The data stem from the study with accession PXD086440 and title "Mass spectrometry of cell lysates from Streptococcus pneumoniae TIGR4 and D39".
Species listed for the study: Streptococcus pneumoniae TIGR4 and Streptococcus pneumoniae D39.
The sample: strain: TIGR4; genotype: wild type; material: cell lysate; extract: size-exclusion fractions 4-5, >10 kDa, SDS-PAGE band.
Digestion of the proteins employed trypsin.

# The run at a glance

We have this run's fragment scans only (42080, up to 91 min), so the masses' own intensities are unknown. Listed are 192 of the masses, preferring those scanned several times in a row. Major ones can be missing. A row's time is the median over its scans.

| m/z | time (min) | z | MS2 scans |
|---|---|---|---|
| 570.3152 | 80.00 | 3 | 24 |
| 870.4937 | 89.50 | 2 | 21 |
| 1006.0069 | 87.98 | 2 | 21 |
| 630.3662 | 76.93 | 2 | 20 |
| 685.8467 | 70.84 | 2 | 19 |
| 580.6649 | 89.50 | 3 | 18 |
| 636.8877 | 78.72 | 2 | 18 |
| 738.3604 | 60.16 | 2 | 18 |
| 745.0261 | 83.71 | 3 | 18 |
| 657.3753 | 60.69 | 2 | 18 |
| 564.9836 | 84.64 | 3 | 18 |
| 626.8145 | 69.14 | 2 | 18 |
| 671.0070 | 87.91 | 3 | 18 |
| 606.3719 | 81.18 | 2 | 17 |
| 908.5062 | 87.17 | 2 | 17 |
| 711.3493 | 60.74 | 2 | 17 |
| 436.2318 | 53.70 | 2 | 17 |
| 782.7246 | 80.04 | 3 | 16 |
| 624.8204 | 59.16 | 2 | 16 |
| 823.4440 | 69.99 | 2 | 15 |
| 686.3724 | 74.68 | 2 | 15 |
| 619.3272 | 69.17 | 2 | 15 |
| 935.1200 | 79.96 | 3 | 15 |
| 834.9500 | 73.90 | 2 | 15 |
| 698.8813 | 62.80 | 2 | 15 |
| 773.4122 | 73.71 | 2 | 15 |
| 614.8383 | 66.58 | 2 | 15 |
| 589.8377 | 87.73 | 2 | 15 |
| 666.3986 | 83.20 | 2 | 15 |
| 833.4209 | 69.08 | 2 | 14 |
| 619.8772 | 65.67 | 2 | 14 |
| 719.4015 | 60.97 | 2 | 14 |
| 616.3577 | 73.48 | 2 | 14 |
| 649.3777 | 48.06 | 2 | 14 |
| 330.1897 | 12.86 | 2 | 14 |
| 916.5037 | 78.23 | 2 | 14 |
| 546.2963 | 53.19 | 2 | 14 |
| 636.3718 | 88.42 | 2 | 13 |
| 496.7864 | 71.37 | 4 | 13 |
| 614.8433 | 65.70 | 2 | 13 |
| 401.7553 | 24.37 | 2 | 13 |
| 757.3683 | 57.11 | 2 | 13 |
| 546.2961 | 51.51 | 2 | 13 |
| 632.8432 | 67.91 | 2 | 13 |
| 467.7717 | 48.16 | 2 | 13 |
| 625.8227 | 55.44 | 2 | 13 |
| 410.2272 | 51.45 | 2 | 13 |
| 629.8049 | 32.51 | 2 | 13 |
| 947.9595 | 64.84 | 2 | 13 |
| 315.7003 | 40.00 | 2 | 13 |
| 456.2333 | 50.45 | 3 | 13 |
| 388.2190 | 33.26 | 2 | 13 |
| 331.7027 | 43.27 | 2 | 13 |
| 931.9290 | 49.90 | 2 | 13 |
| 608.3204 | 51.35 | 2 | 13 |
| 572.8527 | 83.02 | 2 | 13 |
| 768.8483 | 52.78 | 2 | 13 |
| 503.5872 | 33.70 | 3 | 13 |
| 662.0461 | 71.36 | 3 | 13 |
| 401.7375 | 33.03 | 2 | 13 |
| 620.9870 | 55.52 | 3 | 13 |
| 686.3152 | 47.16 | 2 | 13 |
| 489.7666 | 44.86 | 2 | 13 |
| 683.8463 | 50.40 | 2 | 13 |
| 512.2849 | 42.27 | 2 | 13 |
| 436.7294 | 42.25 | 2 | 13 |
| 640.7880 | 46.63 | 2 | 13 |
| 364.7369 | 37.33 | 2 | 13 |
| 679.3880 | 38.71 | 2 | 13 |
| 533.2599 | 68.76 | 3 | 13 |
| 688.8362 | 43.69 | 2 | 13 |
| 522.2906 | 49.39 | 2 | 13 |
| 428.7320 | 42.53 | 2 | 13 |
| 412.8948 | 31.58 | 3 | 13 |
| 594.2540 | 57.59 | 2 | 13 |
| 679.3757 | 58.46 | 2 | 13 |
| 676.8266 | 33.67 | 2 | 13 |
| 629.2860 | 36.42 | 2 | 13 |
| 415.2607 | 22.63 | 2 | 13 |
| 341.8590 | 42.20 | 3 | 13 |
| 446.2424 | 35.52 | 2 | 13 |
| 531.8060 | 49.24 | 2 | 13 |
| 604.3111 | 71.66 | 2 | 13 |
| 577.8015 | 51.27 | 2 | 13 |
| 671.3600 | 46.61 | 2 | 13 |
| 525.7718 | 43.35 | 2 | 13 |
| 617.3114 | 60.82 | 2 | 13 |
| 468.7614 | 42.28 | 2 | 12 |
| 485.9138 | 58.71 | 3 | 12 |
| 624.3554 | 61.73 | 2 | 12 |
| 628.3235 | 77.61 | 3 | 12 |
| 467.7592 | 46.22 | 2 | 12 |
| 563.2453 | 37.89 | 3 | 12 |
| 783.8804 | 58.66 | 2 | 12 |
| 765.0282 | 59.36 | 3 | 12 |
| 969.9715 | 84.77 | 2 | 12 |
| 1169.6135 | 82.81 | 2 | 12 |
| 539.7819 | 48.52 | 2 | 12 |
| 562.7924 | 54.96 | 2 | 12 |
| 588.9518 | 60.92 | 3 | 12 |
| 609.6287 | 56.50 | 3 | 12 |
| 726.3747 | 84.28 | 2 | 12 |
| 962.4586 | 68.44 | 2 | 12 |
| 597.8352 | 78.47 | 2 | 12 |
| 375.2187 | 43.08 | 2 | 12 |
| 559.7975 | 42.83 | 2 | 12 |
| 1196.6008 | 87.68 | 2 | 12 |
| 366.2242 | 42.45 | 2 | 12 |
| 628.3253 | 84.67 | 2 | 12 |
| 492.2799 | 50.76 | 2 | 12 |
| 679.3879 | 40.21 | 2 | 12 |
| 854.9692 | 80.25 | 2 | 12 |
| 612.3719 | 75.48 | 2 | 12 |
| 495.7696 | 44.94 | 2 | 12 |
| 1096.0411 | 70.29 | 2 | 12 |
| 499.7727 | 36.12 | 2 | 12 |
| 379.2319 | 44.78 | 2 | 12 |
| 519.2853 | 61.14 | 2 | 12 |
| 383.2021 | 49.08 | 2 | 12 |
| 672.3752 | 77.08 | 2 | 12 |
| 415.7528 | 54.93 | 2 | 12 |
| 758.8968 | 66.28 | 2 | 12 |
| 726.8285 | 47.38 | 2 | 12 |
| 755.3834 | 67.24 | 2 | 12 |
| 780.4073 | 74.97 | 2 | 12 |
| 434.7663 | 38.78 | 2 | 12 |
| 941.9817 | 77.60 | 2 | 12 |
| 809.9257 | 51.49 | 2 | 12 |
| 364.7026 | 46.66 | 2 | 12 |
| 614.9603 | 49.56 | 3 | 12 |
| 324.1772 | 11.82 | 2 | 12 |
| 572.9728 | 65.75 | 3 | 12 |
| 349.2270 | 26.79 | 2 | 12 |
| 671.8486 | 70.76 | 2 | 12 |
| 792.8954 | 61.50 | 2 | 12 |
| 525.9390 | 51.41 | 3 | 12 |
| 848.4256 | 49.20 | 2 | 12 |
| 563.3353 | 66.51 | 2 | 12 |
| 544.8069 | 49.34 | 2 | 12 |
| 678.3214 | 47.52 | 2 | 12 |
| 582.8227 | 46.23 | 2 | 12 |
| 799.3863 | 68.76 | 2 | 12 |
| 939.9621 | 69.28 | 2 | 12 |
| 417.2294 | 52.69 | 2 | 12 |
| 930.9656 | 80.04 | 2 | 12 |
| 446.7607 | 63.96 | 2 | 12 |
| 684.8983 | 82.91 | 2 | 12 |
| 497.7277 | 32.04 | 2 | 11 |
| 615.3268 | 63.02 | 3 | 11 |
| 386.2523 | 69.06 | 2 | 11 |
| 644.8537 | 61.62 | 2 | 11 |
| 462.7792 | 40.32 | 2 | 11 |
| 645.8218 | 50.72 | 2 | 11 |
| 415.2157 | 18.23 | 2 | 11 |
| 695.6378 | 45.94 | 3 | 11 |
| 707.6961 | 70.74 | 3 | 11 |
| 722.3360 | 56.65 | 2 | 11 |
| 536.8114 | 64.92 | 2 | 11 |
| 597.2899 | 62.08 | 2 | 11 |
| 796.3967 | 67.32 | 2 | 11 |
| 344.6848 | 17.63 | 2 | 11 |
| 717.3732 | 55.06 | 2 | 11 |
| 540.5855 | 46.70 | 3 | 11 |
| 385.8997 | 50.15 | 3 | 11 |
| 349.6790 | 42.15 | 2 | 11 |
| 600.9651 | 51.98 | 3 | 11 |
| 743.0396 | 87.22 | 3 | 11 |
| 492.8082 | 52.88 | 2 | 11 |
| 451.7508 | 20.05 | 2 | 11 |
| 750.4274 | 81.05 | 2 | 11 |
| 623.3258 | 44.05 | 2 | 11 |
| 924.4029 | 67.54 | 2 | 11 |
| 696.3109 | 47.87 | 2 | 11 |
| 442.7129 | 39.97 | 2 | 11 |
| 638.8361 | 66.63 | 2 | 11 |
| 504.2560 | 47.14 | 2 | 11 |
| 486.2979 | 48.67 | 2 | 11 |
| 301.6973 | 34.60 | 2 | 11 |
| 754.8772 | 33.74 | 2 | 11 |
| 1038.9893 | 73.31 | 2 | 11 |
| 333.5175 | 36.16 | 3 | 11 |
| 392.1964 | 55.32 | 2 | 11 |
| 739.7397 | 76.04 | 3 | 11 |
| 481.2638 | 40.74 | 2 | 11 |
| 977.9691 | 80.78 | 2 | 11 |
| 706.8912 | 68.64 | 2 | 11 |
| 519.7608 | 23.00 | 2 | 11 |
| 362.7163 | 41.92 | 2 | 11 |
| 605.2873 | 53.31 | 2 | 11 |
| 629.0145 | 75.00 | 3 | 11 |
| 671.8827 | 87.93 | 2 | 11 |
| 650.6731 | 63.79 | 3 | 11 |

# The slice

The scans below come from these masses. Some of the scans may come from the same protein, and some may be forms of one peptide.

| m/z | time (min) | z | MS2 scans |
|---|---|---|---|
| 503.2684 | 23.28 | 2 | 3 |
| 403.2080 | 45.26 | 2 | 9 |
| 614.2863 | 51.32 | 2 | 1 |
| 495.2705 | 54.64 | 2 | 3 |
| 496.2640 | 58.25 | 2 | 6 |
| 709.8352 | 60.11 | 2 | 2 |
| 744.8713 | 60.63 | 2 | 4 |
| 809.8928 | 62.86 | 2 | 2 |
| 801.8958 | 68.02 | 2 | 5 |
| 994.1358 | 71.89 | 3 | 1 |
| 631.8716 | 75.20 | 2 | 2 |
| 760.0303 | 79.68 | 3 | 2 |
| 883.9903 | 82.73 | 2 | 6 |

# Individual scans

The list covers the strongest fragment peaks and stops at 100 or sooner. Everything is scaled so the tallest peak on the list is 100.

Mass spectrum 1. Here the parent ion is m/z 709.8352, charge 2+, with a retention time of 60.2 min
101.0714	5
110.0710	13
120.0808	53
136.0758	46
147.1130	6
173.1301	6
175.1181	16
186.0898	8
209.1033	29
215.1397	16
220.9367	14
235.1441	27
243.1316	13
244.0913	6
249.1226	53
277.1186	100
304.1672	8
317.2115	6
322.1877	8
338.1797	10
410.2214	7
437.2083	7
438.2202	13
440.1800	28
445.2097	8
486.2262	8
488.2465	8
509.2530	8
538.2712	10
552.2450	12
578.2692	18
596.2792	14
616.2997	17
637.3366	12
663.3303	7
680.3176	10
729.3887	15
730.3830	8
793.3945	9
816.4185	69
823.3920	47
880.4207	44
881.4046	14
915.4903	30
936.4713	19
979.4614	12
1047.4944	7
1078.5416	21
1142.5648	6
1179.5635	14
Ion assignments: 101.0714 = imm. Q; 120.0808 = imm. F; 136.0758 = imm. Y; 175.1181 = y1; 249.1226 = a2; 277.1186 = b2; 304.1672 = y2; 440.1800 = b3; 488.2465 = y4-CH4SO; 552.2450 = y4; 729.3887 = y6-CH4SO; 793.3945 = y6; 816.4185 = y7-CH4SO; 880.4207 = y7; 915.4903 = y8-CH4SO; 1142.5648 = y9
Ranking:
1. FEYVSLQTM(ox)ER (confidence 99%)

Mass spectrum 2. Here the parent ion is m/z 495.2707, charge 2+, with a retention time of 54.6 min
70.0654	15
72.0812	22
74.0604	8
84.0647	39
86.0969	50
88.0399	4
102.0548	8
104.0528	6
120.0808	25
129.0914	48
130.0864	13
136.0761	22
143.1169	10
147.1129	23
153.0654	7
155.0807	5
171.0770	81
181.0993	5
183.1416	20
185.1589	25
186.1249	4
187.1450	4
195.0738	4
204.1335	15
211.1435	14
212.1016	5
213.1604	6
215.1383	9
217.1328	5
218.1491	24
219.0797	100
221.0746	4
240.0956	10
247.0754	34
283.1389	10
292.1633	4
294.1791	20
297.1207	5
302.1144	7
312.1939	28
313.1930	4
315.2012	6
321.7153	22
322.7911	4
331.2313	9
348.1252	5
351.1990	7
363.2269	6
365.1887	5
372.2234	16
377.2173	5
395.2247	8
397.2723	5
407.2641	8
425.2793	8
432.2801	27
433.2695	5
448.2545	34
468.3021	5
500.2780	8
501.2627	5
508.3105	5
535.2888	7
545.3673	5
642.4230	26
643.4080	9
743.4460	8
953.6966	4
Ion assignments: 70.0654 = imm. P; 74.0604 = imm. T; 86.0969 = imm. L/I; 88.0399 = a1; 104.0528 = imm. M; 130.0864 = y1-NH3; 147.1129 = y1; 218.1491 = y2; 219.0797 = a2; 247.0754 = b2; 312.1939 = internal-TPI; 321.7153 = y6^2; 331.2313 = y3; 348.1252 = b3; 363.2269 = y7-H2O^2; 425.2793 = internal-PITI; 432.2801 = y4; 545.3673 = y5; 642.4230 = y6
Ranking:
1. DMTPITIAK (confidence 99%)

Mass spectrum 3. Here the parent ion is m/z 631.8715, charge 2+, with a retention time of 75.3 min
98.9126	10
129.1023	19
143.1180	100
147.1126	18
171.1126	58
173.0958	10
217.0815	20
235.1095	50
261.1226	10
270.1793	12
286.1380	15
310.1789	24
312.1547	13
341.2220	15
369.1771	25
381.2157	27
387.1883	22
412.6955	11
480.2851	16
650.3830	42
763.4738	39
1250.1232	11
Ion assignments: 129.1023 = y1-H2O; 143.1180 = a2; 147.1126 = y1; 171.1126 = b2; 217.0815 = internal-DT; 235.1095 = internal-AY; 270.1793 = internal-GIV; 286.1380 = b3; 310.1789 = y2; 341.2220 = internal-GIVA; 369.1771 = b4-H2O; 381.2157 = y3; 387.1883 = b4; 480.2851 = y4; 650.3830 = y6; 763.4738 = y7
Ranking:
1. AVDTIIGIVAYK (confidence 99%)

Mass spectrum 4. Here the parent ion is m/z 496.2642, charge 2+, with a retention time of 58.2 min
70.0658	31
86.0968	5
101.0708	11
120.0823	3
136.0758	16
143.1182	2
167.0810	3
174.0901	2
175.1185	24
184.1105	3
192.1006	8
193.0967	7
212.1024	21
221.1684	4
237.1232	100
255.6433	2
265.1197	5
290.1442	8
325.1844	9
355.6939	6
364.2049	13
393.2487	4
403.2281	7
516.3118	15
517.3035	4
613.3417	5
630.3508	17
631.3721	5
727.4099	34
Ion assignments: 70.0658 = imm. P; 86.0968 = imm. L/I; 136.0758 = imm. Y; 175.1185 = y1; 212.1024 = internal-PN; 237.1232 = a2; 265.1197 = b2; 290.1442 = y2; 325.1844 = internal-PNL; 355.6939 = y6-NH3^2; 364.2049 = y6^2; 403.2281 = y3; 516.3118 = y4; 630.3508 = y5; 727.4099 = y6
Ranking:
1. TYPNLLDR (confidence 99%)

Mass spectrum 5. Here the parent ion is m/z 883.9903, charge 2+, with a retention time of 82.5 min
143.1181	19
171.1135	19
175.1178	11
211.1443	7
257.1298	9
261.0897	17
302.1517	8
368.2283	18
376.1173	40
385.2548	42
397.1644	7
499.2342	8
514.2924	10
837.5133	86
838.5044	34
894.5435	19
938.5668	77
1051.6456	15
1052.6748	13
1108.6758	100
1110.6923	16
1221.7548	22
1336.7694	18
Ion assignments: 143.1181 = a2; 171.1135 = b2; 175.1178 = y1; 211.1443 = internal-PI; 261.0897 = internal-ME; 302.1517 = b3; 368.2283 = y3-NH3; 376.1173 = internal-MED; 385.2548 = y3; 514.2924 = y4; 837.5133 = y7; 938.5668 = y8; 1051.6456 = y9; 1108.6758 = y10; 1221.7548 = y11; 1336.7694 = y12
Ranking:
1. AVMEDLGITPIIEPIR (confidence 99%)

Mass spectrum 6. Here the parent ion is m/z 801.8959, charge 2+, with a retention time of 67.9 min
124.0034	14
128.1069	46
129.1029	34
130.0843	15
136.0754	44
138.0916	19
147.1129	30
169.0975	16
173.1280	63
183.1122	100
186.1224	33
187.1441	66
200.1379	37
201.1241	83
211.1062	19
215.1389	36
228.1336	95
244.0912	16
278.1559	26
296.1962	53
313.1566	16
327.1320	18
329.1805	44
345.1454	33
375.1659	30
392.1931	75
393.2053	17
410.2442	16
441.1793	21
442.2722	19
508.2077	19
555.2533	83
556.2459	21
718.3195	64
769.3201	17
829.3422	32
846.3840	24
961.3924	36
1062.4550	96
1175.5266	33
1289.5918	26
Ion assignments: 129.1029 = y1-H2O; 130.0843 = y1-NH3; 136.0754 = imm. Y; 147.1129 = y1; 173.1280 = a2; 183.1122 = b2-H2O; 187.1441 = internal-TL-CO; 200.1379 = internal-LN-CO; 201.1241 = b2; 215.1389 = internal-TL; 228.1336 = internal-LN; 244.0912 = internal-DQ; 278.1559 = y2; 296.1962 = b3-H2O; 327.1320 = internal-YY; 329.1805 = internal-TLN; 375.1659 = y3-NH3; 392.1931 = y3; 410.2442 = b4-H2O; 441.1793 = internal-YYN; 555.2533 = y4; 718.3195 = y5; 829.3422 = y6-NH3; 846.3840 = y6; 961.3924 = y7; 1062.4550 = y8; 1175.5266 = y9; 1289.5918 = y10
Ranking:
1. VTLNLTDQYYNMK (confidence 99%)

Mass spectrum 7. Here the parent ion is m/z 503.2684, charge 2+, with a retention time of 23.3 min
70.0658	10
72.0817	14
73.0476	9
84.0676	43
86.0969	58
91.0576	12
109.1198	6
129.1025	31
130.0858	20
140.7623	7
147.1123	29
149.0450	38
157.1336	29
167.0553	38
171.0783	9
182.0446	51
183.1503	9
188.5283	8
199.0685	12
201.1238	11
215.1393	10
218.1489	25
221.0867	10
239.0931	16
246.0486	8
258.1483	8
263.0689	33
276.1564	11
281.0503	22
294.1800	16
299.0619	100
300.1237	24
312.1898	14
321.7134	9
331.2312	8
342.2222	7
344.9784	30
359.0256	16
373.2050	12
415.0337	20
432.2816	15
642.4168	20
Relative to scan 2, this peptide measures about 16.00 Da heavier. Shared peaks include scan 2's y1, y2, y3, y4, y6 and y6^2. Shifted by that mass: scan 2's b2 to 263.0689.
Ion assignments: 70.0658 = imm. P; 86.0969 = imm. L/I; 129.1025 = y1-H2O; 130.0858 = y1-NH3; 147.1123 = y1; 201.1238 = y2-NH3; 218.1489 = y2; 263.0689 = b2; 294.1800 = internal-TPI-H2O; 312.1898 = internal-TPI; 321.7134 = y6^2; 331.2312 = y3; 432.2816 = y4; 642.4168 = y6
Ranking:
1. DM(ox)TPITIAK (confidence 99%)

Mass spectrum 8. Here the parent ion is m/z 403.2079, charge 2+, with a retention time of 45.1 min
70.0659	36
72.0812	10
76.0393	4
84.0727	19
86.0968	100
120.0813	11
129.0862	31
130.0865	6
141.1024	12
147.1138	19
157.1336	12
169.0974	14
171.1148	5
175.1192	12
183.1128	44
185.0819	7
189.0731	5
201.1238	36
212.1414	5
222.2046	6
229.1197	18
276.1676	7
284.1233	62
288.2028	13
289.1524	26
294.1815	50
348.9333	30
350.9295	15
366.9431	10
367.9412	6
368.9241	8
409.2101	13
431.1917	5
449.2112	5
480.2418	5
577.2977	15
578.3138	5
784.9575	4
Ion assignments: 70.0659 = imm. P; 86.0968 = imm. L/I; 120.0813 = imm. F; 130.0865 = y1-NH3; 141.1024 = internal-PA-CO; 147.1138 = y1; 169.0974 = internal-PA; 201.1238 = a2; 229.1197 = b2; 284.1233 = internal-DPA; 289.1524 = y5^2; 294.1815 = y2; 409.2101 = y3; 431.1917 = internal-PADF; 480.2418 = y4; 577.2977 = y5
Ranking:
1. LDPADFK (confidence 99%)

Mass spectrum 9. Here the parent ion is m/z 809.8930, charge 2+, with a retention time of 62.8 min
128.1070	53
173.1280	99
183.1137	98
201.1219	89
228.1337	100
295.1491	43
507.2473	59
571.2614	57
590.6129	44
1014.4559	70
Ion assignments: 173.1280 = a2; 183.1137 = b2-H2O; 201.1219 = b2; 228.1337 = internal-LN; 571.2614 = y4; 1014.4559 = y8-CH4SO
Ranking:
1. VTLNLTDQYYNM(ox)K (confidence 60%)

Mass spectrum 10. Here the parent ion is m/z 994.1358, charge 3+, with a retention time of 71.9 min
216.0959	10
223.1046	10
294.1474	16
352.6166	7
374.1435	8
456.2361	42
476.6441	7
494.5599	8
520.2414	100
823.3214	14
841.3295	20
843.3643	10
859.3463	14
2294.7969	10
Ion assignments: 216.0959 = internal-QS; 294.1474 = y2; 520.2414 = y4; 841.3295 = b8-H2O; 859.3463 = b8
Ranking:
1. SDEHSTTTPSTQSQVDFATNVLIPEM(ox)K picked at isotope +1 (confidence 55%)

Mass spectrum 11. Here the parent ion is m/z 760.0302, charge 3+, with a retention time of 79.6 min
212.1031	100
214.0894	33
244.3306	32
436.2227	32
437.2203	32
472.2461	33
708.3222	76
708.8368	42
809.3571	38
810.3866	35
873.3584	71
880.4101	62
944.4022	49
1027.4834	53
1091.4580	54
Ion assignments: 708.3222 = y13^2; 873.3584 = y8; 944.4022 = y9; 1091.4580 = y10
Ranking:
1. ISFM(ox)GIPTPNIFAGGENM(ox)HGR (confidence 60%)

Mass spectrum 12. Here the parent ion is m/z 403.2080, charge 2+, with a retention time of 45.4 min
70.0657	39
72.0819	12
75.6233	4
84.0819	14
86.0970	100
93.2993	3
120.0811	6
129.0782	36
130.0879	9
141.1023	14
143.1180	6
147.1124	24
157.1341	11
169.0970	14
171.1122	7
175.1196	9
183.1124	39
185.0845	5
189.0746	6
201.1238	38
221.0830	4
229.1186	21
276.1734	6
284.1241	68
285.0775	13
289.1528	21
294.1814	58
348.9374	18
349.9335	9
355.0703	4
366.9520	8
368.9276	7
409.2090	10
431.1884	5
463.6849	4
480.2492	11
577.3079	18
The same precursor as scan 8 and at about the same time. Shared peaks include scan 8's b2, y1, y2, y3, y4 and y5^2.
Ion assignments: 70.0657 = imm. P; 84.0819 = imm. K-NH3; 86.0970 = imm. L/I; 120.0811 = imm. F; 130.0879 = y1-NH3; 141.1023 = internal-PA-CO; 147.1124 = y1; 169.0970 = internal-PA; 201.1238 = a2; 229.1186 = b2; 276.1734 = y2-H2O; 284.1241 = internal-DPA; 289.1528 = y5^2; 294.1814 = y2; 409.2090 = y3; 480.2492 = y4
Ranking:
1. LDPADFK (confidence 99%)

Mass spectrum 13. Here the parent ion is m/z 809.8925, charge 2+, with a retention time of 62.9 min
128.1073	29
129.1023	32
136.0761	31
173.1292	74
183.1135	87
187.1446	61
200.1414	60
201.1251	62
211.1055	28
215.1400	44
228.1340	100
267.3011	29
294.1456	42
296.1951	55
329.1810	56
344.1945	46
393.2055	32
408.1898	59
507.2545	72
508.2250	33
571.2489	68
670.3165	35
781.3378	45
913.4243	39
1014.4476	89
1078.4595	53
Relative to scan 6, this peptide measures about 15.99 Da heavier. Recurring here: scan 6's b2. Moved by the same mass: that scan's y2 to 294.1456, y3 to 408.1898, y4 to 571.2489, y8 to 1078.4595.
Ion assignments: 129.1023 = y1-H2O; 136.0761 = imm. Y; 173.1292 = a2; 183.1135 = b2-H2O; 201.1251 = b2; 294.1456 = y2; 296.1951 = b3-H2O; 329.1810 = internal-TLN; 344.1945 = y3-CH4SO; 408.1898 = y3; 507.2545 = y4-CH4SO; 571.2489 = y4; 670.3165 = y5-CH4SO; 1014.4476 = y8-CH4SO; 1078.4595 = y8
Ranking:
1. VTLNLTDQYYNM(ox)K (confidence 90%)

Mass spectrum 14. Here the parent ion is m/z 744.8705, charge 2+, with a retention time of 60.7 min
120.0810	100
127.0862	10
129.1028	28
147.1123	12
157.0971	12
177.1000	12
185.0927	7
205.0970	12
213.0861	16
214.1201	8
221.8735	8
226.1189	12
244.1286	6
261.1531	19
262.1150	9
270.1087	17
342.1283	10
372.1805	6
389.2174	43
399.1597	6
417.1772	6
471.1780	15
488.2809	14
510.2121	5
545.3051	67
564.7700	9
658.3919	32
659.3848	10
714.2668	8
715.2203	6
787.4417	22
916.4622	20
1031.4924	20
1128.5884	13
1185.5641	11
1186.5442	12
Ion assignments: 120.0810 = imm. F; 129.1028 = a2; 147.1123 = y1; 157.0971 = b2; 177.1000 = internal-GF-CO; 185.0927 = internal-PD-CO; 205.0970 = internal-GF; 213.0861 = internal-PD; 214.1201 = internal-GVG; 244.1286 = y2-NH3; 261.1531 = y2; 270.1087 = internal-GPD; 342.1283 = internal-PDE; 372.1805 = y4-NH3; 389.2174 = y4; 417.1772 = internal-FGPD; 488.2809 = y5; 545.3051 = y6; 564.7700 = y11^2; 658.3919 = y7; 787.4417 = y8; 916.4622 = y9; 1031.4924 = y10; 1185.5641 = y12
Ranking:
1. VGFGPDEEIGVGANK (confidence 99%)

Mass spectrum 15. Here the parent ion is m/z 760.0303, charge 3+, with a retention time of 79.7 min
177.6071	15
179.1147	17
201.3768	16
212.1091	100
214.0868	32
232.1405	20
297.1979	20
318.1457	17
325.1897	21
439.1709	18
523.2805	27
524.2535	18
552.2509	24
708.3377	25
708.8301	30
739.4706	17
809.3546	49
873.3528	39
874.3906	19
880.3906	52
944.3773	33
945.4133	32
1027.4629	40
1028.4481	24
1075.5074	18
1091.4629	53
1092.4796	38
Ion assignments: 232.1405 = y2; 524.2535 = a5; 552.2509 = b5; 708.3377 = y13^2; 873.3528 = y8; 1091.4629 = y10
Ranking:
1. ISFM(ox)GIPTPNIFAGGENM(ox)HGR (confidence 90%)

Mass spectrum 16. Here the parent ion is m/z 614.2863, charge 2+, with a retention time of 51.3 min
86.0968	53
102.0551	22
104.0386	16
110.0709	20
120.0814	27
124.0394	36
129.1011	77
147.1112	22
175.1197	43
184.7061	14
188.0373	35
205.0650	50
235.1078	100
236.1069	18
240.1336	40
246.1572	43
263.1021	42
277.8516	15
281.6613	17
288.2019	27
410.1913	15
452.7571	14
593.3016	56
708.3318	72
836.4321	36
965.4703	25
Ion assignments: 102.0551 = imm. E; 120.0814 = imm. F; 175.1197 = y1; 235.1078 = a2; 246.1572 = y2; 263.1021 = b2; 593.3016 = y5; 708.3318 = y6; 836.4321 = y7; 965.4703 = y8
Ranking:
1. DFEKDAFEAR (confidence 99%)

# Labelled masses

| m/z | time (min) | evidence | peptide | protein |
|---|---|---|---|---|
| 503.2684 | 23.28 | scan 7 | DM(ox)TPITIAK | pepT |
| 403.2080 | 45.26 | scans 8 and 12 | LDPADFK | pepT |
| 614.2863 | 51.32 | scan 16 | DFEKDAFEAR | pepT |
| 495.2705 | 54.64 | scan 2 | DMTPITIAK | pepT |
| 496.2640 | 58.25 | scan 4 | TYPNLLDR | pepT |
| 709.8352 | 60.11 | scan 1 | FEYVSLQTM(ox)ER | pepT |
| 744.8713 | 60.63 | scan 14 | VGFGPDEEIGVGANK | pepT |
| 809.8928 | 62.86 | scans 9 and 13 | VTLNLTDQYYNM(ox)K | pepT |
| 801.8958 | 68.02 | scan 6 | VTLNLTDQYYNMK | pepT |
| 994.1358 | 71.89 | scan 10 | SDEHSTTTPSTQSQVDFATNVLIPEM(ox)K picked at isotope +1 (uncertain) | pepT, if the peptide is right |
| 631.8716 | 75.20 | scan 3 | AVDTIIGIVAYK | pepT |
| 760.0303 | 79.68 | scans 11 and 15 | ISFM(ox)GIPTPNIFAGGENM(ox)HGR | pepT |
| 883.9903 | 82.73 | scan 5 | AVMEDLGITPIIEPIR | pepT |

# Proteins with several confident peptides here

- Scans 1, 2, 3, 4, 5, 6, 7, 8, 12, 13, 14, 15 and 16: 10 peptides of Peptidase T (pepT, Q97R31). These scans cover residues 2-9, 114-120, 170-184, 284-293, 313-325, 331-355 and 363-406 of its 407 residues. Scans 9, 10 and 11 may belong here too.